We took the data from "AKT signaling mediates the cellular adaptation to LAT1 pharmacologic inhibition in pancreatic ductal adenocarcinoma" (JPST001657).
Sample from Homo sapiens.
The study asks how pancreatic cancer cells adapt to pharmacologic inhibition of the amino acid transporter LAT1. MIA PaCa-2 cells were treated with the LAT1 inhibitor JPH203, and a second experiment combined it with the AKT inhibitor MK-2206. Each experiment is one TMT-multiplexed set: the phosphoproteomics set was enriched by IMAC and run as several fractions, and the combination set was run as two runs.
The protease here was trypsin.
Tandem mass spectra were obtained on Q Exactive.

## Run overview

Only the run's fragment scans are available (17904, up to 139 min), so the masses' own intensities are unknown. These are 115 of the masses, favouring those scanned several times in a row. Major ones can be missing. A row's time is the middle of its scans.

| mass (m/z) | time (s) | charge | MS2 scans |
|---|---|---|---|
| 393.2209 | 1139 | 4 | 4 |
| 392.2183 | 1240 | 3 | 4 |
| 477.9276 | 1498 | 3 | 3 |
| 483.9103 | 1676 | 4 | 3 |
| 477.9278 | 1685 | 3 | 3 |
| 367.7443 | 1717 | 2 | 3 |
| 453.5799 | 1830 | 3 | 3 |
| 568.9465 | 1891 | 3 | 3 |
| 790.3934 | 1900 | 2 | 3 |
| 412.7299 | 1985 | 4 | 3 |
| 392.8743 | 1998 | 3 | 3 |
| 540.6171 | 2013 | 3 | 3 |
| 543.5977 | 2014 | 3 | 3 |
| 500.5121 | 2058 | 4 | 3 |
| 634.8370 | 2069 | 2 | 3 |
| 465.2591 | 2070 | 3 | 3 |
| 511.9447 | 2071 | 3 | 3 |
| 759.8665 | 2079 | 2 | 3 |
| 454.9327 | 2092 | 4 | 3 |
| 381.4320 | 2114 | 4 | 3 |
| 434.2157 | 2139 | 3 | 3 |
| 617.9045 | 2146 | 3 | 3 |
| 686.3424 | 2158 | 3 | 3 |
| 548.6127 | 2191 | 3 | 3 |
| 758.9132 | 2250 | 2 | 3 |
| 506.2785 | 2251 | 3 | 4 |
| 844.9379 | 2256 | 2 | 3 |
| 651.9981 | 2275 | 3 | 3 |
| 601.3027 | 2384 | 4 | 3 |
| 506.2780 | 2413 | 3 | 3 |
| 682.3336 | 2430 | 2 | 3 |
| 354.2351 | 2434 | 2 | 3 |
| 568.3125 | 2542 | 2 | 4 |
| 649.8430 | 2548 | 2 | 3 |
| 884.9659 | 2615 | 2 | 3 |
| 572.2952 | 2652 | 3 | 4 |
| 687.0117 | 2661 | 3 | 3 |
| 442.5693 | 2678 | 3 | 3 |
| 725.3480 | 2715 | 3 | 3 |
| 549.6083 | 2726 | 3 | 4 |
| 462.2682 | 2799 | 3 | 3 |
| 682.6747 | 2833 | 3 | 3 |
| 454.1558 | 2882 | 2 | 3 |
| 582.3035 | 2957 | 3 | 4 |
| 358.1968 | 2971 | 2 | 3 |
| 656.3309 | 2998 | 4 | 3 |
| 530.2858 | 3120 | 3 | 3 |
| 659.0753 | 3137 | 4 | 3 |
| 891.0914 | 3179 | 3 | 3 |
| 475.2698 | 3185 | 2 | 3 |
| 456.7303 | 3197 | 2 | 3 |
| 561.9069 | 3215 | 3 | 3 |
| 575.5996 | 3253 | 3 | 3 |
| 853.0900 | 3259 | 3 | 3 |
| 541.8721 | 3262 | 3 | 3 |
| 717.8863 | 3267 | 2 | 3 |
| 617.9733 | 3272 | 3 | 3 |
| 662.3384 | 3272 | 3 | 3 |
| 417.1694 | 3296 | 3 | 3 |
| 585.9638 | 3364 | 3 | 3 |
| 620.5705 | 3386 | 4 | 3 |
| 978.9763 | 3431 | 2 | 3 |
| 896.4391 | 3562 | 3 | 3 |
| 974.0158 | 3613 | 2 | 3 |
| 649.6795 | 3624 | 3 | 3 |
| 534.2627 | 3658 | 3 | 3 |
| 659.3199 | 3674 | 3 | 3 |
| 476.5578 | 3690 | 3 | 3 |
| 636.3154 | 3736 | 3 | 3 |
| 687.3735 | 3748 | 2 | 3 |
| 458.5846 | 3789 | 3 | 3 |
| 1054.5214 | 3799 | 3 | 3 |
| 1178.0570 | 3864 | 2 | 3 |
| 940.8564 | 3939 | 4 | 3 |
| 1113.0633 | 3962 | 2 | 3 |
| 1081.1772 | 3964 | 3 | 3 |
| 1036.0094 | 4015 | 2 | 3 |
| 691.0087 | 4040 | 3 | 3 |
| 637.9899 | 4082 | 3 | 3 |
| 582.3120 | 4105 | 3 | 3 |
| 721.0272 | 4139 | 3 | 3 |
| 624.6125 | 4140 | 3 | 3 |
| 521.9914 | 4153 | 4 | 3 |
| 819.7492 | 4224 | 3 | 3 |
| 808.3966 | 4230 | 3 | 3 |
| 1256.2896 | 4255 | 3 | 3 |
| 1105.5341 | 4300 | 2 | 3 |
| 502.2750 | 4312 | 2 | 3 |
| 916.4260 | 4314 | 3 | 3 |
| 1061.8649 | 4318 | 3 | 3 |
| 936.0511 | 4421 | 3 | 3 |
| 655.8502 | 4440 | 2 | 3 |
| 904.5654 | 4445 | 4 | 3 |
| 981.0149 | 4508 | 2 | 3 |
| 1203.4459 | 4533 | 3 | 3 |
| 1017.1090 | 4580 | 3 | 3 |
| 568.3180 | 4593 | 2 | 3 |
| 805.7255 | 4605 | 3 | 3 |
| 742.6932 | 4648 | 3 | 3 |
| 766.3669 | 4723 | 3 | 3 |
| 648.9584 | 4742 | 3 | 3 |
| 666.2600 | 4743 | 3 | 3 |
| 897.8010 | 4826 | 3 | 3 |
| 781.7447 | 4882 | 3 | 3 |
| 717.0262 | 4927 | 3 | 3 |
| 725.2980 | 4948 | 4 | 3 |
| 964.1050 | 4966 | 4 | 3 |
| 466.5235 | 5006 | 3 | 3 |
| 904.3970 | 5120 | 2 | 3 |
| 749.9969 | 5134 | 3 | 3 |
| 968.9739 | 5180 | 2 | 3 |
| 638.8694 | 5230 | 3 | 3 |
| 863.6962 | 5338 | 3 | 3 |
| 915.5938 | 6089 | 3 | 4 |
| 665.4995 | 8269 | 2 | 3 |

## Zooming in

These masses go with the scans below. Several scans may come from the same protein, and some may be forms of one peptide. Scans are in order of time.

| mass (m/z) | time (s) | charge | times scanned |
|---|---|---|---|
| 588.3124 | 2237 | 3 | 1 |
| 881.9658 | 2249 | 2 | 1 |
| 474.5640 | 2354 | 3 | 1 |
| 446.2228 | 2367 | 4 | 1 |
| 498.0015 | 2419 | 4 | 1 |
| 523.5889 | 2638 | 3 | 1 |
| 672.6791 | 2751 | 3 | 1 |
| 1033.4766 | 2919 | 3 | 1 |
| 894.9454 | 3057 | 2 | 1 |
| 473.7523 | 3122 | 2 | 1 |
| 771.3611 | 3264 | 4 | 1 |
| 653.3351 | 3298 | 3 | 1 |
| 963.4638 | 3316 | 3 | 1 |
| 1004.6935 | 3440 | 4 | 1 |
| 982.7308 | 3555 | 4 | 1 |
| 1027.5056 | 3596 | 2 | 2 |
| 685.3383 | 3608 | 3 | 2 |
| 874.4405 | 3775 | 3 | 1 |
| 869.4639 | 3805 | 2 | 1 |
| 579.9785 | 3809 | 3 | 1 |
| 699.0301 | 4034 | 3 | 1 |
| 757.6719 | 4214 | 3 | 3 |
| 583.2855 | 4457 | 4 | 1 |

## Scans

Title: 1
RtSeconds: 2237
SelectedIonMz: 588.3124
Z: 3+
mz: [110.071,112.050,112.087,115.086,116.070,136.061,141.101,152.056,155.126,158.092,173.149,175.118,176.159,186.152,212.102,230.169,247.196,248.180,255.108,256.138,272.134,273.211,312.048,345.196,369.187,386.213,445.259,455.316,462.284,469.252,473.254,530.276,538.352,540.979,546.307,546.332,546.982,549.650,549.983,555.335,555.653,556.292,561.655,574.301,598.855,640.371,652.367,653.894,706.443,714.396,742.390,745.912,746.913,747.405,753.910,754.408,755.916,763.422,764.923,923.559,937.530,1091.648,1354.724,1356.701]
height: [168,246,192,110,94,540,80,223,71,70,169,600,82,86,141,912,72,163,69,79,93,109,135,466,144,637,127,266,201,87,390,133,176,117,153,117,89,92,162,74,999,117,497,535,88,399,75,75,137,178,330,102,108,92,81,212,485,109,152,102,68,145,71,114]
Top candidate: [TMT6plex]-DQTPAPK[TMT6plex]T[Phospho]PNR
Estimated probability: 99%
Other possibilities: none in contention
Peak labels:
m/z 555.653: precursor-H3PO4(3+)
m/z 230.169: whole tag
m/z 386.213: y3
m/z 175.118: y1
m/z 574.301: b3
m/z 345.196: b1
m/z 640.371: b8-H3PO4(2+)
m/z 473.254: b2
m/z 742.390: b5
m/z 455.316: internal PK[TMT6plex]
m/z 462.284: y6-H3PO4(2+)
m/z 112.087: imm. R-NH3
m/z 714.396: a5
m/z 546.307: a3
m/z 1091.648: y8-H3PO4
m/z 369.187: y3-NH3
m/z 212.102: internal PN
m/z 445.259: a2
m/z 556.292: b3-H2O
m/z 546.332: y8-H3PO4(2+)
m/z 745.912: b10-H3PO4(2+)
m/z 923.559: y6-H3PO4
m/z 272.134: y2-NH3
m/z 598.855: b7(2+)
m/z 469.252: y4-H3PO4
m/z 158.092: y1-NH3

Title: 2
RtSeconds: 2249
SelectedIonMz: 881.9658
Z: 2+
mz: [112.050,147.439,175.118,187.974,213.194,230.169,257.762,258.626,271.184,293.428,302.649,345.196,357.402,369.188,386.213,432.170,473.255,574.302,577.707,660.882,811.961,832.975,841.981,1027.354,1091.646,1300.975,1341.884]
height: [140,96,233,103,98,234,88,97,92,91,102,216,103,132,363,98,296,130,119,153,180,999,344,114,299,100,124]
Same neutral mass as scan 1, in a different charge state and at about the same time. The peaks in common include that scan's b1, b2, b3, y1 and y3.
Top candidate: [TMT6plex]-DQTPAPK[TMT6plex]T[Phospho]PNR
Estimated probability: 99%
Other possibilities: none in contention
Peak labels:
m/z 832.975: precursor-H3PO4(2+)
m/z 386.213: y3
m/z 1091.646: y8-H3PO4
m/z 473.255: b2
m/z 230.169: whole tag
m/z 175.118: y1
m/z 345.196: b1
m/z 660.882: y10-H3PO4(2+)
m/z 369.188: y3-NH3
m/z 574.302: b3

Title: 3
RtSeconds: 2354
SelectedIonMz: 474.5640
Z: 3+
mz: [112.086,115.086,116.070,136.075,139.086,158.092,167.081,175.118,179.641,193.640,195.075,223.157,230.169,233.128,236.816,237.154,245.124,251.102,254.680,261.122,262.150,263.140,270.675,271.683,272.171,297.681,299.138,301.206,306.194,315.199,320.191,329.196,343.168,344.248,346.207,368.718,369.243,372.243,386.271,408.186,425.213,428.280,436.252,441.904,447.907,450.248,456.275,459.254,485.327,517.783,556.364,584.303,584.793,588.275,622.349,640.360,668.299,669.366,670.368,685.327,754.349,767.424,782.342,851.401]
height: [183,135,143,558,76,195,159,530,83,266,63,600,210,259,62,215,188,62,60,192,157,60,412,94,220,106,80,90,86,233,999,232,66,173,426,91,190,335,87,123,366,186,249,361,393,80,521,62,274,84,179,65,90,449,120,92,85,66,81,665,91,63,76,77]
Top candidate: [TMT6plex]-RSPS[Phospho]PYYSR
Estimated probability: 99%
Other possibilities: none in contention
Peak labels:
m/z 320.191: b4-H3PO4(2+)
m/z 685.327: y5
m/z 136.075: imm. Y
m/z 175.118: y1
m/z 456.275: b2-NH3
m/z 588.275: y4
m/z 425.213: y3
m/z 441.904: precursor-H3PO4(3+)
m/z 193.640: b1(2+)
m/z 233.128: internal PY-CO
m/z 237.154: b2(2+)
m/z 230.169: whole tag
m/z 158.092: y1-NH3
m/z 261.122: internal PY
m/z 245.124: y2-NH3
m/z 112.086: imm. R-NH3
m/z 262.150: y2
m/z 408.186: y3-NH3
m/z 368.718: b5-H3PO4(2+)
m/z 754.349: y6-H3PO4
m/z 386.271: b1
m/z 668.299: y5-NH3
m/z 450.248: b6-H3PO4(2+)
m/z 851.401: y7-H3PO4
m/z 343.168: y5(2+)
m/z 251.102: internal YS

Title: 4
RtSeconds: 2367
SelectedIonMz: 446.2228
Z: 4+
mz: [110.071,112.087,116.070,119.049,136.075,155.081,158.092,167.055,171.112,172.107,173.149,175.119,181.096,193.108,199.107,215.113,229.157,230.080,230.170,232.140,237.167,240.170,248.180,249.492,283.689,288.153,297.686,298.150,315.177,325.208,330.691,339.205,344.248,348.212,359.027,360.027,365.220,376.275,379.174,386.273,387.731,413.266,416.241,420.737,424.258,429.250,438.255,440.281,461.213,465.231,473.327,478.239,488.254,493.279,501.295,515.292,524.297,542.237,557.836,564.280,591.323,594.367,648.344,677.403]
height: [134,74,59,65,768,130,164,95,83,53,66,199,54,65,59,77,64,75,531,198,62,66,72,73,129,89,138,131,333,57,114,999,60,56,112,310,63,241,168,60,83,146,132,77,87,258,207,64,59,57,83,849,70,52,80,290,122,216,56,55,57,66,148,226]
Top candidate: [TMT6plex]-RAHT[Phospho]PTPGIYM[Oxidation]GR
Estimated probability: 95%
Other possibilities: none in contention
Peak labels:
m/z 339.205: b4-H3PO4(2+)
m/z 478.239: b6-H2O(2+)
m/z 136.075: imm. Y
m/z 230.170: whole tag
m/z 315.177: y3-CH4SO
m/z 515.292: b8-H3PO4(2+)
m/z 677.403: b4-H3PO4
m/z 542.237: y4
m/z 438.255: b6-H3PO4(2+)
m/z 175.119: y1
m/z 232.140: y2
m/z 379.174: y3
m/z 158.092: y1-NH3
m/z 648.344: y6-CH4SO
m/z 297.686: b3(2+)
m/z 110.071: imm. H
m/z 155.081: internal PG
m/z 171.112: internal GI
m/z 387.731: b5-H3PO4(2+)
m/z 215.113: y2-NH3
m/z 112.087: imm. R-NH3
m/z 594.367: b3
m/z 229.157: b2(2+)
m/z 440.281: b2-NH3
m/z 386.273: b1
m/z 199.107: internal PT
m/z 591.323: y5-CH4SO
m/z 564.280: b8(2+)
m/z 181.096: internal PT-H2O

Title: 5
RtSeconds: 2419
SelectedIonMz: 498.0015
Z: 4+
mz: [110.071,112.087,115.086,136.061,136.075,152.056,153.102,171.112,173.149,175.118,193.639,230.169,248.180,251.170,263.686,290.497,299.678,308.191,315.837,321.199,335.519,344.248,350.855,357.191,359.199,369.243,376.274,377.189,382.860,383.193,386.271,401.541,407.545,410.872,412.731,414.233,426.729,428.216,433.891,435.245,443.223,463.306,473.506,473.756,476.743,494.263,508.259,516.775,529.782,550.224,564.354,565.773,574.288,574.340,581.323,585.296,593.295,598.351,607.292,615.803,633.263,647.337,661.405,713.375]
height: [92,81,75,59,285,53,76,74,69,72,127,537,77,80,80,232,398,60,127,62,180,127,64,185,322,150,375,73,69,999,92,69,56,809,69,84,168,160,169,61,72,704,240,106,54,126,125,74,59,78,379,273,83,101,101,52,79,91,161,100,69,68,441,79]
Top candidate: [TMT6plex]-RPDDRYDT[Phospho]PTSK[TMT6plex]
Estimated probability: 99%
Other possibilities: none in contention
Peak labels:
m/z 383.193: b7(3+)
m/z 463.306: y2
m/z 230.169: whole tag
m/z 661.405: y4
m/z 299.678: b3(2+)
m/z 564.354: y3
m/z 376.274: y1
m/z 136.075: imm. Y
m/z 565.773: b7-NH3(2+)
m/z 473.506: precursor-H3PO4(4+)
m/z 290.497: b5(3+)
m/z 357.191: b4(2+)
m/z 426.729: b5-NH3(2+)
m/z 193.639: b1(2+)
m/z 508.259: b6-NH3(2+)
m/z 473.756: precursor-H3PO4(4+) 13C
m/z 581.323: b3-NH3
m/z 615.803: b8-H3PO4(2+)
m/z 386.271: b1
m/z 598.351: b3
m/z 574.288: b7(2+)
m/z 112.087: imm. R-NH3
m/z 713.375: b4
m/z 550.224: internal DDRY
m/z 516.775: b6(2+)
m/z 647.337: y9-H3PO4(2+)
m/z 435.245: b5(2+)

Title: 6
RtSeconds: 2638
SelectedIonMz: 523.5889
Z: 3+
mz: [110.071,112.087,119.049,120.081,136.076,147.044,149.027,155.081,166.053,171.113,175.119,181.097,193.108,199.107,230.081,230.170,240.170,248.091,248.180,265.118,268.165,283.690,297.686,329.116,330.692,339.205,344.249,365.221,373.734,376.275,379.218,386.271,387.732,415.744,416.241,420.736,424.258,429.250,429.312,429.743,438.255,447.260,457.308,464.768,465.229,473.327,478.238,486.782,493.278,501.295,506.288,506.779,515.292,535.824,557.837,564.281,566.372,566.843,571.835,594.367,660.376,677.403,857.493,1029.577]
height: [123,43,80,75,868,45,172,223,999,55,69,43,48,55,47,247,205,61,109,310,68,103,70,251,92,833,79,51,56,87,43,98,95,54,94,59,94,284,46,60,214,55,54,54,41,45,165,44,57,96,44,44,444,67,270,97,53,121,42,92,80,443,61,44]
Against scan 4, the neutral mass is about 213.12 Da lighter. Recurring here: that scan's b1, b3, b3(2+) and b8(2+). Shifted by that mass: scan 4's y3 to 166.053 (y1 here), y4 to 329.116 (y2 here).
Top candidate: [TMT6plex]-RAHT[Phospho]PTPGIYM[Oxidation]
Estimated probability: 95%
Other possibilities: none in contention
Peak labels:
m/z 166.053: y1
m/z 136.076: imm. Y
m/z 339.205: b4-H3PO4(2+)
m/z 515.292: b8-H3PO4(2+)
m/z 677.403: b4-H3PO4
m/z 265.118: y2-CH4SO
m/z 329.116: y2
m/z 230.170: whole tag
m/z 155.081: internal PG
m/z 438.255: b6-H3PO4(2+)
m/z 478.238: b6-H2O(2+)
m/z 110.071: imm. H
m/z 386.271: b1
m/z 564.281: b8(2+)
m/z 387.732: b5-H3PO4(2+)
m/z 594.367: b3
m/z 297.686: b3(2+)
m/z 268.165: internal PGI
m/z 171.113: internal GI
m/z 199.107: internal PT
m/z 457.308: b2
m/z 566.372: a3
m/z 429.312: a2
m/z 486.782: b7-H3PO4(2+)
m/z 1029.577: b8-H3PO4
m/z 112.087: imm. R-NH3
m/z 181.097: internal PT-H2O
m/z 571.835: b9-H3PO4(2+)

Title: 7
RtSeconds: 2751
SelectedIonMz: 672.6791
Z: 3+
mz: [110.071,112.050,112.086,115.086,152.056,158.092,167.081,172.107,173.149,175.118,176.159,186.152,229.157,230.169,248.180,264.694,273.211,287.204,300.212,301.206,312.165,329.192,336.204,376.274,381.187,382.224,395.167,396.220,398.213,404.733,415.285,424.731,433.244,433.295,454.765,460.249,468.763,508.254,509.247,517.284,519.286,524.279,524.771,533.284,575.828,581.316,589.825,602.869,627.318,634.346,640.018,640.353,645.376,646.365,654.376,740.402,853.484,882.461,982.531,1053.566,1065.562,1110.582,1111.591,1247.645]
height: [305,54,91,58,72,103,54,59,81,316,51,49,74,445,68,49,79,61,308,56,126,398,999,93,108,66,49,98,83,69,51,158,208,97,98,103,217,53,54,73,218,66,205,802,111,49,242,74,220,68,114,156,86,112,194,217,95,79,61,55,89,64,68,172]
Top candidate: [TMT6plex]-ARVDHGAEIITQS[Phospho]PGR
Estimated probability: 98%
Other possibilities: none in contention
Peak labels:
m/z 336.204: b4(2+)
m/z 533.284: b8(2+)
m/z 230.169: whole tag
m/z 329.192: y3
m/z 175.118: y1
m/z 110.071: imm. H
m/z 589.825: b9(2+)
m/z 627.318: y6-H3PO4
m/z 468.763: b7(2+)
m/z 740.402: y7-H3PO4
m/z 433.244: b6(2+)
m/z 524.771: b8-NH3(2+)
m/z 654.376: b4-NH3
m/z 1247.645: y12-H3PO4
m/z 424.731: b6-NH3(2+)
m/z 640.353: precursor-H3PO4(3+) 13C
m/z 312.165: y3-NH3
m/z 640.018: precursor-H3PO4(3+)
m/z 646.365: b10(2+)
m/z 158.092: y1-NH3
m/z 460.249: b7-NH3(2+)
m/z 396.220: b5-NH3(2+)
m/z 853.484: y8-H3PO4
m/z 112.086: imm. R-NH3
m/z 1065.562: b8
m/z 398.213: y4-H3PO4
m/z 273.211: a1
m/z 229.157: b2(2+)
m/z 404.733: b5(2+)
m/z 1111.591: y11-H3PO4 13C
m/z 524.279: b8-H2O(2+)
m/z 1110.582: y11-H3PO4
m/z 982.531: y9-H3PO4
m/z 301.206: b1
m/z 1053.566: y10-H3PO4
m/z 581.316: b9-NH3(2+)
m/z 395.167: internal HGAE

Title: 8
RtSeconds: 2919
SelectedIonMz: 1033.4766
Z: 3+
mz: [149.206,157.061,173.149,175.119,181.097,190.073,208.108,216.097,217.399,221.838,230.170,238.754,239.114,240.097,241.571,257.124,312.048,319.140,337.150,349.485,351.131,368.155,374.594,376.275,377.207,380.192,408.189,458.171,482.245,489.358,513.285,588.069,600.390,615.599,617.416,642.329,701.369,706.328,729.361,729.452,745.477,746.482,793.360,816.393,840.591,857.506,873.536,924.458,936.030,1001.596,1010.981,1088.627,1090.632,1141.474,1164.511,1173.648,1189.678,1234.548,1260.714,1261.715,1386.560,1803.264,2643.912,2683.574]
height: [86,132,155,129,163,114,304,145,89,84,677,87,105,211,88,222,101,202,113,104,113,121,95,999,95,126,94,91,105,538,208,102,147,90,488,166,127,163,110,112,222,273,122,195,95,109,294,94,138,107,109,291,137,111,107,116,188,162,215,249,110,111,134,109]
Top candidate: [TMT6plex]-M[Oxidation]AEESSSSSSSSS[Phospho]PTAATSQQQQLK[TMT6plex]
Estimated probability: 40%
Other possibilities: [TMT6plex]-M[Oxidation]AEESSSSSSS[Phospho]SSPTAATSQQQQLK[TMT6plex] (prob. 10%); [TMT6plex]-M[Oxidation]AEESSSSSS[Phospho]SSSPTAATSQQQQLK[TMT6plex] (prob. 10%); [TMT6plex]-M[Oxidation]AEESSSSSSSS[Phospho]SPTAATSQQQQLK[TMT6plex] (prob. 10%)
The fragments leave the site open.
Peak labels, assuming the first:
m/z 376.275: y1
m/z 230.170: whole tag
m/z 489.358: y2
m/z 617.416: y3
m/z 873.536: y5
m/z 1088.627: y7
m/z 1261.715: y9 13C
m/z 745.477: y4
m/z 1260.714: y9
m/z 513.285: b3-CH4SO
m/z 816.393: b6-CH4SO
m/z 1189.678: y8
m/z 642.329: b4-CH4SO
m/z 706.328: b4
m/z 600.390: y3-NH3
m/z 793.360: b5
m/z 729.361: b5-CH4SO
m/z 1001.596: y6
m/z 377.207: b1

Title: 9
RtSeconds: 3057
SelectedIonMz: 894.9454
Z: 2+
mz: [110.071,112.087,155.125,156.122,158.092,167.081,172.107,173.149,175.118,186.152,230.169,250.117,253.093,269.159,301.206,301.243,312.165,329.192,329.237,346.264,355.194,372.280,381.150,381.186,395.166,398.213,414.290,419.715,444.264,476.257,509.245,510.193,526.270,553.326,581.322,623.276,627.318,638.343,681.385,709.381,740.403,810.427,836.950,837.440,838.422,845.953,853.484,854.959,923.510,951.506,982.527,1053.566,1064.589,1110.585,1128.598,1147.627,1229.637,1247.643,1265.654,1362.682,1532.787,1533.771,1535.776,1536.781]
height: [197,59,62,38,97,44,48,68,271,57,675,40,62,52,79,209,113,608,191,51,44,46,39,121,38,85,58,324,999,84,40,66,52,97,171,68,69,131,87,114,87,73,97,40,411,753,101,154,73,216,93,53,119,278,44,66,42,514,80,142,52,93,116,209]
Against scan 7, this peptide measures about 227.14 Da lighter. Shared peaks include that scan's y1 and y3. Shifted by that mass, divided by the ion's charge: that scan's b8 to 838.422 (b6 here), b9(2+) to 476.257 (b7(2+) here).
Top candidate: [TMT6plex]-VDHGAEIITQS[Phospho]PGR
Estimated probability: 98%
Other possibilities: none in contention
Peak labels:
m/z 444.264: b2
m/z 845.953: precursor-H3PO4(2+)
m/z 230.169: whole tag
m/z 329.192: y3
m/z 1247.643: y12-H3PO4
m/z 838.422: b6
m/z 1110.585: y11-H3PO4
m/z 175.118: y1
m/z 951.506: b7
m/z 301.243: a1
m/z 110.071: imm. H
m/z 329.237: b1
m/z 581.322: b3
m/z 1362.682: y13-H3PO4
m/z 638.343: b4
m/z 1064.589: b8
m/z 709.381: b5
m/z 312.165: y3-NH3
m/z 853.484: y8-H3PO4
m/z 553.326: a3
m/z 158.092: y1-NH3
m/z 982.527: y9-H3PO4
m/z 681.385: a5
m/z 740.403: y7-H3PO4
m/z 398.213: y4-H3PO4
m/z 476.257: b7(2+)
m/z 810.427: a6
m/z 923.510: a7
m/z 627.318: y6-H3PO4
m/z 1147.627: b9-H2O
m/z 510.193: internal ITQS[Phospho]
m/z 253.093: internal DH
m/z 112.087: imm. R-NH3
m/z 1053.566: y10-H3PO4
m/z 526.270: y5-H3PO4
m/z 381.150: internal DHGA
m/z 395.166: internal HGAE

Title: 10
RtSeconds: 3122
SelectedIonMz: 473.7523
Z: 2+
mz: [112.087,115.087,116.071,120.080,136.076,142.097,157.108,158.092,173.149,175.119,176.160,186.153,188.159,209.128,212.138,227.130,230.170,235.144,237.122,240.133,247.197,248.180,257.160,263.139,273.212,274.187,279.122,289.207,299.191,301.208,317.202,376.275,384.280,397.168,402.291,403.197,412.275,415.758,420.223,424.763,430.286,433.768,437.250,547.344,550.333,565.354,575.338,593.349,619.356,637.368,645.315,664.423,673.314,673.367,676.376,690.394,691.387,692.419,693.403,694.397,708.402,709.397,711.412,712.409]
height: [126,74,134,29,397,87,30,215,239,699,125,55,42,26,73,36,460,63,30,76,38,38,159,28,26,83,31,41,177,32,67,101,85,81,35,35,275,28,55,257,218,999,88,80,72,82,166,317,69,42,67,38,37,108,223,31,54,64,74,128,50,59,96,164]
Top candidate: not identified

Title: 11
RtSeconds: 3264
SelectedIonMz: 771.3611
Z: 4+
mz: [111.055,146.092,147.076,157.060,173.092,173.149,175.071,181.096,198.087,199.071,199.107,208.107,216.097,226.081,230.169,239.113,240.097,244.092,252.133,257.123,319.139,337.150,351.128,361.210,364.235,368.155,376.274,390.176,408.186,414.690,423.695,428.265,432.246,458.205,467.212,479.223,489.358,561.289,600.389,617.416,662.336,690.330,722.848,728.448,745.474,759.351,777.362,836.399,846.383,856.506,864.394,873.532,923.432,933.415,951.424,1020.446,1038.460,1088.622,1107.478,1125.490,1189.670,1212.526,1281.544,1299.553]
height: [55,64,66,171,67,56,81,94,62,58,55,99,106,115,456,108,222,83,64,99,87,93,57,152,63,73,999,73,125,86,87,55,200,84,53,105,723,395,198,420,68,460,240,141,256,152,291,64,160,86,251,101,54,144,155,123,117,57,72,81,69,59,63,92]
Top candidate: [TMT6plex]-MAEESSSSSSSSS[Phospho]PTAATSQQQQLK[TMT6plex]
Estimated probability: 70%
Other possibilities: [TMT6plex]-MAEESSSSSSSSSPT[Phospho]AATSQQQQLK[TMT6plex] (prob. 10%); [TMT6plex]-MAEESSSSSSSS[Phospho]SPTAATSQQQQLK[TMT6plex] (prob. 10%)
The fragments leave the site open.
Peak labels, assuming the first:
m/z 376.274: y1
m/z 489.358: y2
m/z 690.330: b4
m/z 230.169: whole tag
m/z 617.416: y3
m/z 561.289: b3
m/z 777.362: b5
m/z 745.474: y4
m/z 864.394: b6
m/z 432.246: b2
m/z 600.389: y3-NH3
m/z 157.060: internal SS-H2O
m/z 846.383: b6-H2O
m/z 951.424: b7
m/z 759.351: b5-H2O
m/z 361.210: b1
m/z 933.415: b7-H2O
m/z 728.448: y4-NH3
m/z 1020.446: b8-H2O
m/z 1038.460: b8
m/z 216.097: internal SQ
m/z 873.532: y5
m/z 257.123: internal QQ
m/z 181.096: internal PT-H2O
m/z 1299.553: b11
m/z 856.506: y5-NH3
m/z 1125.490: b9
m/z 175.071: internal SS
m/z 1107.478: b9-H2O
m/z 1189.670: y8
m/z 662.336: a4
m/z 173.092: internal TA
m/z 147.076: internal SS-CO
m/z 836.399: a6
m/z 1281.544: b11-H2O
m/z 198.087: internal SQ-H2O
m/z 1212.526: b10
m/z 1088.622: y7
m/z 199.107: internal PT
m/z 923.432: a7

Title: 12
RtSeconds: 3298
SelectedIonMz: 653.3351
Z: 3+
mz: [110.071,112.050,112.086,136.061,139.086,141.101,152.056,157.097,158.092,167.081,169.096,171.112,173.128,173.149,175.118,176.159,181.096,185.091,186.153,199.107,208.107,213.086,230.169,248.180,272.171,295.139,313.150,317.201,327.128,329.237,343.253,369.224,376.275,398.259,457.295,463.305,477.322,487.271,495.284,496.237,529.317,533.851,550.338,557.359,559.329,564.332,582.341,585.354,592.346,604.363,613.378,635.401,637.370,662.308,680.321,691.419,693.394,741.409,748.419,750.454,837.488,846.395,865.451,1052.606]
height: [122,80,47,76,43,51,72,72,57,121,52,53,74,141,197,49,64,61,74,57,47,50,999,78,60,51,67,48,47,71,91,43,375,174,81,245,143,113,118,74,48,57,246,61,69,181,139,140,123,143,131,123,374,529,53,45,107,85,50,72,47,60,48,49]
Top candidate: [TMT6plex]-VS[Phospho]PSPSQESLSSSK[TMT6plex]
Estimated probability: 99%
Other possibilities: none in contention
Peak labels:
m/z 230.169: whole tag
m/z 662.308: b4-H2O
m/z 376.275: y1
m/z 637.370: y4
m/z 550.338: y3
m/z 463.305: y2
m/z 398.259: b2-H3PO4
m/z 582.341: b4-H3PO4
m/z 496.237: b2
m/z 750.454: y5
m/z 329.237: b1
m/z 313.150: internal PSQ
m/z 846.395: b6-H2O
m/z 680.321: b4
m/z 295.139: internal PSQ-H2O
m/z 837.488: y6

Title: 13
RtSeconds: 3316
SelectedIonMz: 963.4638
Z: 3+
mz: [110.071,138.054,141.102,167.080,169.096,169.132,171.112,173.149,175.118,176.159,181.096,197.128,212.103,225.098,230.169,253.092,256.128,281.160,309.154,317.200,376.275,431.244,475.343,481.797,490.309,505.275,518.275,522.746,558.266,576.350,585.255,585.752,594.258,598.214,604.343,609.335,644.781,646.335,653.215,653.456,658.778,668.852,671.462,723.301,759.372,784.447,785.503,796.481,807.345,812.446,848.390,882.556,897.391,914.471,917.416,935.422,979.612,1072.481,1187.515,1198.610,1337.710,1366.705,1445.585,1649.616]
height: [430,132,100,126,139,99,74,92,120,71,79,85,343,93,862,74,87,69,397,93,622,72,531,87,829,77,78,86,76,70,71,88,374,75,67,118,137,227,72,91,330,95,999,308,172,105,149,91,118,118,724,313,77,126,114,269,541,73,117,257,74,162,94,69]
Top candidate: [TMT6plex]-SNSQSDSHDEEVS[Phospho]PTPPNPVVK[TMT6plex]
Estimated probability: 95%
Other possibilities: none in contention
Peak labels:
m/z 671.462: y4
m/z 230.169: whole tag
m/z 490.309: y7(2+)
m/z 848.390: b6
m/z 376.275: y1
m/z 979.612: y7
m/z 475.343: y2
m/z 110.071: imm. H
m/z 309.154: internal PPN
m/z 594.258: b9(2+)
m/z 212.103: internal PN
m/z 658.778: b10(2+)
m/z 882.556: y6
m/z 723.301: b11(2+)
m/z 935.422: b7
m/z 646.335: b4
m/z 785.503: y5
m/z 807.345: b13-H3PO4(2+)
m/z 1187.515: b9
m/z 917.416: b7-H2O
m/z 169.132: internal PV-CO
m/z 1445.585: b11
m/z 225.098: internal SH
m/z 317.200: b1
m/z 653.456: y4-H2O
m/z 585.752: b9-NH3(2+)
m/z 481.797: y7-NH3(2+)
m/z 197.128: internal PV
m/z 518.275: b3
m/z 505.275: internal PPNPV
m/z 253.092: internal HD
m/z 1072.481: b8
m/z 431.244: b2
m/z 585.255: b9-H2O(2+)
m/z 604.343: internal PPNPVV

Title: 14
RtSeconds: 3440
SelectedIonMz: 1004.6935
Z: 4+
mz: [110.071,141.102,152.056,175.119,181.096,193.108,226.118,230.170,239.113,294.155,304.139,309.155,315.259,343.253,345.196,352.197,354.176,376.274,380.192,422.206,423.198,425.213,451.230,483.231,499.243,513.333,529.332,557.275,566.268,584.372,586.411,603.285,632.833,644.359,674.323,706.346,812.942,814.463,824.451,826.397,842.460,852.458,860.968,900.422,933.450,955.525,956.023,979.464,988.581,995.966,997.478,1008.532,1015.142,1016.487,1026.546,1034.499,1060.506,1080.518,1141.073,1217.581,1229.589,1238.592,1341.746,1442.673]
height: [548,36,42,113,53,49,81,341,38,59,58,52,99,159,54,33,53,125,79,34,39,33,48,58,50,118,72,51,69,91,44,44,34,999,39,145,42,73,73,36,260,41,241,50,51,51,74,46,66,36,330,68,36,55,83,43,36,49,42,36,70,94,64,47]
Top candidate: [TMT6plex]-IWDPTPSHT[Phospho]PAGAATPGRGDT[Phospho]PGHAT[Phospho]PGHGGATSSAR
Estimated probability: 35%
Other possibilities: [TMT6plex]-IWDPTPSHTPAGAAT[Phospho]PGRGDT[Phospho]PGHAT[Phospho]PGHGGATSSAR (prob. 30%); [TMT6plex]-IWDPTPSHT[Phospho]PAGAAT[Phospho]PGRGDTPGHAT[Phospho]PGHGGATSSAR (prob. 20%)
The fragments leave the site open.
Peak labels, assuming the first:
m/z 644.359: b3
m/z 110.071: imm. H
m/z 230.170: whole tag
m/z 997.478: y11
m/z 842.460: b5
m/z 343.253: b1
m/z 706.346: y8
m/z 175.119: y1
m/z 315.259: a1
m/z 1026.546: b7
m/z 226.118: internal PAG
m/z 824.451: b5-H2O
m/z 814.463: a5
m/z 529.332: b2
m/z 1008.532: b7-H2O
m/z 483.231: internal PGRGD
m/z 900.422: y10
m/z 499.243: y11(2+)
m/z 1080.518: y12-H3PO4
m/z 1442.673: y16-H3PO4
m/z 979.464: y11-H2O
m/z 423.198: internal TPSH
m/z 422.206: y9(2+)

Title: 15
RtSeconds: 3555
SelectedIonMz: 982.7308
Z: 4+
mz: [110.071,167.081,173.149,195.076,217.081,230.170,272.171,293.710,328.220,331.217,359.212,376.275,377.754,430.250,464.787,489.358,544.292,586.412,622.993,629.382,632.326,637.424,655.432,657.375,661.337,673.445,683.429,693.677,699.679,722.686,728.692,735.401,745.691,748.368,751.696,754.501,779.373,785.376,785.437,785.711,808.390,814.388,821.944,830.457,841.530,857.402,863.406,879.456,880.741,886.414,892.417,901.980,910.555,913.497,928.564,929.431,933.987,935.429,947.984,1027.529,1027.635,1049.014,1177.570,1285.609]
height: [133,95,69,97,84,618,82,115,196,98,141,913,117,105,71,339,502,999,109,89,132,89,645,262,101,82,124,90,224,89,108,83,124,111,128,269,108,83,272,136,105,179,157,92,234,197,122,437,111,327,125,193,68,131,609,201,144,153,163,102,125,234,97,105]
Top candidate: [TMT6plex]-EANLQQNEEK[TMT6plex]NHSDSSTSESEVSSVS[Phospho]PLK[TMT6plex]
Estimated probability: 99%
Other possibilities: none in contention
Peak labels:
m/z 586.412: y3
m/z 376.275: y1
m/z 655.432: y4-H3PO4
m/z 230.170: whole tag
m/z 928.564: y7-H3PO4
m/z 544.292: b3
m/z 489.358: y2
m/z 785.437: b5
m/z 754.501: y5-H3PO4
m/z 657.375: b4
m/z 841.530: y6-H3PO4
m/z 328.220: y4-H3PO4(2+)
m/z 821.944: b10(2+)
m/z 359.212: b1
m/z 110.071: imm. H
m/z 913.497: b6
m/z 1027.635: y8-H3PO4
m/z 377.754: y5-H3PO4(2+)
m/z 293.710: y3(2+)
m/z 779.373: y12(2+)
m/z 1285.609: b9
m/z 430.250: b2
m/z 1027.529: b7
m/z 331.217: a1
m/z 1177.570: b17-NH3(2+)
m/z 629.382: a4
m/z 217.081: internal SE
m/z 735.401: y4-H2O
m/z 464.787: y7-H3PO4(2+)

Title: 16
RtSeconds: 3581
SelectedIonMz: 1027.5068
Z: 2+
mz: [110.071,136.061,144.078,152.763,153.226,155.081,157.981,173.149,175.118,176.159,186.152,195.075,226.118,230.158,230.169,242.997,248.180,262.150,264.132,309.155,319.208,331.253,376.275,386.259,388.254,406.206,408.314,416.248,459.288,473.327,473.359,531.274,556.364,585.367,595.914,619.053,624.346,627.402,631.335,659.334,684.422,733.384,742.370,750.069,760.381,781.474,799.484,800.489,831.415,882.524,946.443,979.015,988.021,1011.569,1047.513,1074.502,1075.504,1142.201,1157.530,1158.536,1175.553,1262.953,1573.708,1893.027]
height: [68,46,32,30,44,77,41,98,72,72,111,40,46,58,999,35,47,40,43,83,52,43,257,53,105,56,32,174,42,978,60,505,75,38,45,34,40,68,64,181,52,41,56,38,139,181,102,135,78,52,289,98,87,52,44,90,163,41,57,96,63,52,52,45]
Top candidate: [TMT6plex]-WDQTADQTPGAT[Phospho]PK[TMT6plex]
Estimated probability: 99%
Other possibilities: none in contention
Peak labels:
m/z 230.169: whole tag
m/z 473.327: y2
m/z 531.274: b2
m/z 946.443: b6
m/z 376.275: y1
m/z 781.474: y6-H3PO4
m/z 659.334: b3
m/z 416.248: b1
m/z 760.381: b4
m/z 388.254: a1
m/z 1074.502: b7
m/z 831.415: b5
m/z 155.081: internal PG
m/z 556.364: y3-H3PO4
m/z 627.402: y4-H3PO4
m/z 631.335: a3
m/z 1175.553: b8
m/z 1157.530: b8-H2O
m/z 742.370: b4-H2O
m/z 684.422: y5-H3PO4
m/z 882.524: y7-H3PO4
m/z 226.118: internal PGA

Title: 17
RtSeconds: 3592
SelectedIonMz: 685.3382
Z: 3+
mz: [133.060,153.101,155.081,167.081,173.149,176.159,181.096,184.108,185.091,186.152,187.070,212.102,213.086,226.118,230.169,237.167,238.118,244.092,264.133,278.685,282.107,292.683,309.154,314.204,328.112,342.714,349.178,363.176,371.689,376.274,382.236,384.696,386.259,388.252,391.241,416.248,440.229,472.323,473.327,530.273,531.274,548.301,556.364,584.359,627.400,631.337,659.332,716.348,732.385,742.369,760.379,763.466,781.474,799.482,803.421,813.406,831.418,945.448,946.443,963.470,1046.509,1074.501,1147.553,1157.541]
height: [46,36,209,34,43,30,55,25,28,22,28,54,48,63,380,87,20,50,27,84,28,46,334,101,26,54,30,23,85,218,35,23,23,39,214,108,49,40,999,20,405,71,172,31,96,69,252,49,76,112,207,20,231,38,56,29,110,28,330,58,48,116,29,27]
Same neutral mass as scan 16, at another charge and at about the same time. Recurring here: scan 16's b2, b3, b4, b5, b6, b7, y1 and y2.
Top candidate: [TMT6plex]-WDQTADQTPGAT[Phospho]PK[TMT6plex]
Estimated probability: 99%
Other possibilities: none in contention
Peak labels:
m/z 473.327: y2
m/z 531.274: b2
m/z 230.169: whole tag
m/z 946.443: b6
m/z 659.332: b3
m/z 781.474: y6-H3PO4
m/z 376.274: y1
m/z 391.241: y6-H3PO4(2+)
m/z 155.081: internal PG
m/z 760.379: b4
m/z 556.364: y3-H3PO4
m/z 1074.501: b7
m/z 742.369: b4-H2O
m/z 831.418: b5
m/z 416.248: b1
m/z 314.204: y4-H3PO4(2+)
m/z 627.400: y4-H3PO4
m/z 237.167: y2(2+)
m/z 278.685: y3-H3PO4(2+)
m/z 732.385: a4
m/z 631.337: a3
m/z 226.118: internal PGA
m/z 963.470: y7-NH3
m/z 803.421: a5
m/z 342.714: y5-H3PO4(2+)
m/z 244.092: internal DQ
m/z 440.229: y6(2+)
m/z 1046.509: a7
m/z 388.252: a1
m/z 813.406: b5-H2O
m/z 187.070: internal AD
m/z 1157.541: b8-H2O

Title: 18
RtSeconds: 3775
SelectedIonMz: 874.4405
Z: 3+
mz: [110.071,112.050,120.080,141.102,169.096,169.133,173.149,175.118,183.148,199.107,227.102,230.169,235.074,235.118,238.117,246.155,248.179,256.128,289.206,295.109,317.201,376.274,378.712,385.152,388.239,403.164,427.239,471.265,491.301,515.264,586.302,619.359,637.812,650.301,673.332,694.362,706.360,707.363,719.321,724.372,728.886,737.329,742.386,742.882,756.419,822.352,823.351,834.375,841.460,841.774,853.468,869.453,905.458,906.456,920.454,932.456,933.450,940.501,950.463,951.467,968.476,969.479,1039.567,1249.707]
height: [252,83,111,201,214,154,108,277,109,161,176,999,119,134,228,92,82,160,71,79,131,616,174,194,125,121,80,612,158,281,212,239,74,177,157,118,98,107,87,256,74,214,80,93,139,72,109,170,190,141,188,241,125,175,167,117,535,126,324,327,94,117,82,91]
Top candidate: [TMT6plex]-SES[Phospho]PFRETEPLVSPHQDK[TMT6plex]
Estimated probability: 95%
Other possibilities: none in contention
Peak labels:
m/z 230.169: whole tag
m/z 376.274: y1
m/z 933.450: b14(2+)
m/z 515.264: b3-H3PO4
m/z 110.071: imm. H
m/z 619.359: y3
m/z 853.468: y5
m/z 378.712: y4(2+)
m/z 491.301: y2
m/z 841.774: precursor-H3PO4(3+)
m/z 756.419: y4
m/z 317.201: b1
m/z 940.501: y6
m/z 120.080: imm. F
m/z 742.882: b11-H3PO4(2+)
m/z 246.155: y2(2+)
m/z 1249.707: y9
m/z 1039.567: y7
m/z 427.239: y5(2+)
m/z 637.812: b9-H3PO4(2+)
m/z 289.206: a1

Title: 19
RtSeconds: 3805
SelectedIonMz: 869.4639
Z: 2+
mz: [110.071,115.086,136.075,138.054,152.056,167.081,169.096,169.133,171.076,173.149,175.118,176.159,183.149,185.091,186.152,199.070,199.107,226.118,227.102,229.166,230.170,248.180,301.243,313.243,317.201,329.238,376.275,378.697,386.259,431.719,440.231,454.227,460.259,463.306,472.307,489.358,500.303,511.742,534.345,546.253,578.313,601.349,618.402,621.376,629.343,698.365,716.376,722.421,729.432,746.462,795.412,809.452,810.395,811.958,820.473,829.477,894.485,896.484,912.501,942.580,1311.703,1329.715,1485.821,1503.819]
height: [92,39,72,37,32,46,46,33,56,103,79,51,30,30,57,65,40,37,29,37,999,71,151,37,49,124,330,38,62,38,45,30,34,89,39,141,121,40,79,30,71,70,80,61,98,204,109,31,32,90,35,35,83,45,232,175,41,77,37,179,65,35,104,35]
Top candidate: [TMT6plex]-VGNES[Phospho]PVQELK[TMT6plex]
Estimated probability: 99%
Other possibilities: none in contention
Peak labels:
m/z 230.170: whole tag
m/z 376.275: y1
m/z 820.473: precursor-H3PO4(2+)
m/z 698.365: b5-H3PO4
m/z 942.580: y6
m/z 301.243: a1
m/z 489.358: y2
m/z 329.238: b1
m/z 500.303: b3
m/z 629.343: b4
m/z 746.462: y4
m/z 618.402: y3
m/z 601.349: a4
m/z 1311.703: y10-H3PO4
m/z 386.259: b2
m/z 894.485: b7-H3PO4
m/z 472.307: a3
m/z 795.412: b6-H3PO4
m/z 729.432: y4-NH3
m/z 454.227: internal PVQE

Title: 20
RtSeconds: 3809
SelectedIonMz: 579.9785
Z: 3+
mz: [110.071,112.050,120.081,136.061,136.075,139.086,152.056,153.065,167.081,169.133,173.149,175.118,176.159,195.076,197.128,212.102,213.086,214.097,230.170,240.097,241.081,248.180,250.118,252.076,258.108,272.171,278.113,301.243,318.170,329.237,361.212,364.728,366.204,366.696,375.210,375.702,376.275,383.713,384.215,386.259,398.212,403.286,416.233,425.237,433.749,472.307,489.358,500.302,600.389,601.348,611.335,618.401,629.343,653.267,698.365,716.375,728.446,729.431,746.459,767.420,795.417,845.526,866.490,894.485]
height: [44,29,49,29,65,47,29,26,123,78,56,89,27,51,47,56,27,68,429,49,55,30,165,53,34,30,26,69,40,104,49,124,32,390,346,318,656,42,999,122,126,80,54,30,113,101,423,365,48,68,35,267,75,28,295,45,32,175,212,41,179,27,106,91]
The same neutral mass as scan 19, at another charge and at about the same time. Recurring here: scan 19's b1, b2, b3, b4, y1, y2, y3 and y4.
Top candidate: [TMT6plex]-VGNES[Phospho]PVQELK[TMT6plex]
Estimated probability: 99%
Other possibilities: none in contention
Peak labels:
m/z 376.275: y1
m/z 230.170: whole tag
m/z 489.358: y2
m/z 500.302: b3
m/z 698.365: b5-H3PO4
m/z 618.401: y3
m/z 746.459: y4
m/z 795.417: b6-H3PO4
m/z 729.431: y4-NH3
m/z 364.728: y4-H2O(2+)
m/z 386.259: b2
m/z 329.237: b1
m/z 472.307: a3
m/z 894.485: b7-H3PO4
m/z 169.133: internal PV-CO
m/z 629.343: b4
m/z 301.243: a1
m/z 601.348: a4
m/z 240.097: internal QE-H2O
m/z 600.389: y3-H2O
m/z 197.128: internal PV
m/z 611.335: b4-H2O
m/z 258.108: internal QE
m/z 728.446: y4-H2O
m/z 845.526: y5

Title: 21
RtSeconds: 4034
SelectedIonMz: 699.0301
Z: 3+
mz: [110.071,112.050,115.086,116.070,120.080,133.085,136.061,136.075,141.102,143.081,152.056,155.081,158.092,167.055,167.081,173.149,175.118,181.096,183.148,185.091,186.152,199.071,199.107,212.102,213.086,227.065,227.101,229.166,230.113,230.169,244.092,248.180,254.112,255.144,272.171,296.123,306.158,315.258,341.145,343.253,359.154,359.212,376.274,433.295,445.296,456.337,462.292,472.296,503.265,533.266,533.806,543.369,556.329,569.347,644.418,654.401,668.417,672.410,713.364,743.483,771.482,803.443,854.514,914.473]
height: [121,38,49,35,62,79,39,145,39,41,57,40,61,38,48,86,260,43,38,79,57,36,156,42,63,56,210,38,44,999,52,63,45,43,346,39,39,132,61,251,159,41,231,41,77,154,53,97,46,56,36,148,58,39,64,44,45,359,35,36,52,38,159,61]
Top candidate: [TMT6plex]-ILSEVT[Phospho]PDQSK[TMT6plex]PEN
Estimated probability: 99%
Other possibilities: none in contention
Peak labels:
m/z 230.169: whole tag
m/z 672.410: b4
m/z 343.253: b1
m/z 359.154: y3
m/z 854.514: b6-H3PO4
m/z 456.337: b2
m/z 543.369: b3
m/z 315.258: a1
m/z 644.418: a4
m/z 914.473: y6-NH3
m/z 341.145: y3-H2O
m/z 244.092: y2-H2O
m/z 771.482: b5
m/z 654.401: b4-H2O
m/z 803.443: y5
m/z 743.483: a5

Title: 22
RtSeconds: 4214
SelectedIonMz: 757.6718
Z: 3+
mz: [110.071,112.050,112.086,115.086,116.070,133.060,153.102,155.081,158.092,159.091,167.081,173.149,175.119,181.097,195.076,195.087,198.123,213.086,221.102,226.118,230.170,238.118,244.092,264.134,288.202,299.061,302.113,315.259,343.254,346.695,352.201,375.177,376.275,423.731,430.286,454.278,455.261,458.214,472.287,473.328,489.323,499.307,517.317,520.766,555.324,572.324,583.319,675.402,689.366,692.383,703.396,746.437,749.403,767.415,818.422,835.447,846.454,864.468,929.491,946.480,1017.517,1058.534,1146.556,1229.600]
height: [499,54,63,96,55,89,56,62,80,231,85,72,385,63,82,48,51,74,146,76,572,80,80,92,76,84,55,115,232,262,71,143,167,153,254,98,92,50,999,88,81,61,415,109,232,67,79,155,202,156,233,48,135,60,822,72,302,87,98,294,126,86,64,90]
Top candidate: [TMT6plex]-LSSWDQAET[Phospho]PGHT[Phospho]PSLR
Estimated probability: 99%
Other possibilities: none in contention
Peak labels:
m/z 472.287: y4
m/z 818.422: b5
m/z 230.170: whole tag
m/z 110.071: imm. H
m/z 517.317: b3
m/z 175.119: y1
m/z 846.454: y8-H3PO4
m/z 946.480: b6
m/z 346.695: y6-H3PO4(2+)
m/z 430.286: b2
m/z 703.396: b4
m/z 343.254: b1
m/z 555.324: y5-H3PO4
m/z 159.091: imm. W
m/z 692.383: y6-H3PO4
m/z 675.402: a4
m/z 423.731: y8-H3PO4(2+)
m/z 749.403: y7-H3PO4
m/z 1017.517: b7
m/z 315.259: a1
m/z 454.278: y4-H2O
m/z 455.261: y4-NH3
m/z 1229.600: b9-H3PO4
m/z 489.323: a3
m/z 244.092: internal DQ
m/z 158.092: y1-NH3
m/z 288.202: y2
m/z 1146.556: b8
m/z 112.086: imm. R-NH3
m/z 155.081: internal PG
m/z 499.307: b3-H2O
m/z 302.113: internal WD
m/z 195.087: internal GH

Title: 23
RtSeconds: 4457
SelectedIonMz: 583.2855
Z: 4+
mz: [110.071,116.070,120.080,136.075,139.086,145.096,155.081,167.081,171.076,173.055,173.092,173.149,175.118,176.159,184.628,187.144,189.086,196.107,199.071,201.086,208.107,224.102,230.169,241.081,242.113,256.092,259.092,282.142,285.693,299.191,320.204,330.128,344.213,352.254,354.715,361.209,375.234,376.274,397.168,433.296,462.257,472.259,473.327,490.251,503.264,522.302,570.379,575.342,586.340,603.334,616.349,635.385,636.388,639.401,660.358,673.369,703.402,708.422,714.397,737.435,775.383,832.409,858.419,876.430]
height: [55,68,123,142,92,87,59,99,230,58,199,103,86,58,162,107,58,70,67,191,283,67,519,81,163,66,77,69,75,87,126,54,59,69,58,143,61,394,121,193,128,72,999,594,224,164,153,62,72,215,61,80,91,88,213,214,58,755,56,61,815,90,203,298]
Top candidate: [TMT6plex]-MEIGDTLSTAEESS[Phospho]PPK[TMT6plex]
Estimated probability: 95%
Other possibilities: none in contention
Peak labels:
m/z 473.327: y2
m/z 775.383: b5
m/z 490.251: b2
m/z 230.169: whole tag
m/z 376.274: y1
m/z 876.430: b6
m/z 171.076: internal ST-H2O
m/z 603.334: b3
m/z 660.358: b4
m/z 858.419: b6-H2O
m/z 173.092: internal TA
m/z 201.086: internal AE
m/z 570.379: y3
m/z 361.209: b1
m/z 462.257: a2
m/z 320.204: y4-H3PO4(2+)
m/z 639.401: y4-H3PO4
m/z 145.096: internal TA-CO
m/z 241.081: internal EE-H2O
m/z 259.092: internal EE
m/z 285.693: y3(2+)
m/z 575.342: a3
m/z 155.081: internal TA-H2O
m/z 189.086: internal ST
m/z 173.055: internal GD
m/z 330.128: internal AEE

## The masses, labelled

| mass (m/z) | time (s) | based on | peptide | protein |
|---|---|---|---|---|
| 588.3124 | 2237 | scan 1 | [TMT6plex]-DQTPAPK[TMT6plex]T[Phospho]PNR | SETD2 |
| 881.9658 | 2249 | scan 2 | [TMT6plex]-DQTPAPK[TMT6plex]T[Phospho]PNR | SETD2 |
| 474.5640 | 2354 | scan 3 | [TMT6plex]-RSPS[Phospho]PYYSR | TRA2A (or a close relative) |
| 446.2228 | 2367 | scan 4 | [TMT6plex]-RAHT[Phospho]PTPGIYM[Oxidation]GR | TRA2A |
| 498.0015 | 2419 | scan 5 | [TMT6plex]-RPDDRYDT[Phospho]PTSK[TMT6plex] | SETD2 |
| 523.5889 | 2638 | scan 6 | [TMT6plex]-RAHT[Phospho]PTPGIYM[Oxidation] | TRA2A |
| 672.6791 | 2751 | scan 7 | [TMT6plex]-ARVDHGAEIITQS[Phospho]PGR | MAP2 |
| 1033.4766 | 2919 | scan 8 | [TMT6plex]-M[Oxidation]AEESSSSSSSSS[Phospho]PTAATSQQQQLK[TMT6plex] (only a guess) | CUL4B, if the peptide is right |
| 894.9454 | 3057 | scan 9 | [TMT6plex]-VDHGAEIITQS[Phospho]PGR | MAP2 |
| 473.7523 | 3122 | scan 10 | unlabelled | - |
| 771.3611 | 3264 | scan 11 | [TMT6plex]-MAEESSSSSSSSS[Phospho]PTAATSQQQQLK[TMT6plex] (site uncertain) | CUL4B |
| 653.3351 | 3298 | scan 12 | [TMT6plex]-VS[Phospho]PSPSQESLSSSK[TMT6plex] | WDR44 |
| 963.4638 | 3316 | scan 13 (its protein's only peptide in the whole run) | [TMT6plex]-SNSQSDSHDEEVS[Phospho]PTPPNPVVK[TMT6plex] | PRKAR1B (rests on one peptide) |
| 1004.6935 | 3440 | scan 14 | [TMT6plex]-IWDPTPSHT[Phospho]PAGAATPGRGDT[Phospho]PGHAT[Phospho]PGHGGATSSAR (site uncertain) | SF3B1 |
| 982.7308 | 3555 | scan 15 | [TMT6plex]-EANLQQNEEK[TMT6plex]NHSDSSTSESEVSSVS[Phospho]PLK[TMT6plex] | PPP4R2 |
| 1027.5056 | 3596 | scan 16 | [TMT6plex]-WDQTADQTPGAT[Phospho]PK[TMT6plex] | SF3B1 |
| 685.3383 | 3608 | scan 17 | [TMT6plex]-WDQTADQTPGAT[Phospho]PK[TMT6plex] | SF3B1 |
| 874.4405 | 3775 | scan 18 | [TMT6plex]-SES[Phospho]PFRETEPLVSPHQDK[TMT6plex] | SETD2 |
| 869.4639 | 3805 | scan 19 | [TMT6plex]-VGNES[Phospho]PVQELK[TMT6plex] | WDR44 |
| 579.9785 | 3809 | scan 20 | [TMT6plex]-VGNES[Phospho]PVQELK[TMT6plex] | WDR44 |
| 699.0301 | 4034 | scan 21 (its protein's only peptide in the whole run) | [TMT6plex]-ILSEVT[Phospho]PDQSK[TMT6plex]PEN | OIP5 (rests on one peptide) |
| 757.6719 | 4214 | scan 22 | [TMT6plex]-LSSWDQAET[Phospho]PGHT[Phospho]PSLR | SF3B1 |
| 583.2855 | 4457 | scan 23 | [TMT6plex]-MEIGDTLSTAEESS[Phospho]PPK[TMT6plex] | SETD2 |

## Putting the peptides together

- Scans 1, 2, 5, 18 and 23: 4 peptides of Histone-lysine N-methyltransferase SETD2 (SETD2, Q9BYW2). These scans cover residues 118-134, 742-759, 2049-2059 and 2094-2105 of its 2564 residues.
- Scans 3, 4 and 6: 3 peptides of Transformer-2 protein homolog alpha (TRA2A, Q13595). These scans cover residues 199-211 and 259-267 of its 282 residues. 1 of the peptides could also come from a close relative.
- Scans 7 and 9: 2 peptides of Microtubule-associated protein 2 (MAP2, P11137). These scans cover residues 1770-1785 of its 1827 residues.
- Scans 12, 19 and 20: 2 peptides of WD repeat-containing protein 44 (WDR44, Q5JSH3). These scans cover residues 46-56 and 560-573 of its 913 residues.
- Scans 14, 16, 17 and 22: 3 peptides of Splicing factor 3B subunit 1 (SF3B1, O75533). These scans cover residues 200-213, 215-231 and 253-289 of its 1304 residues.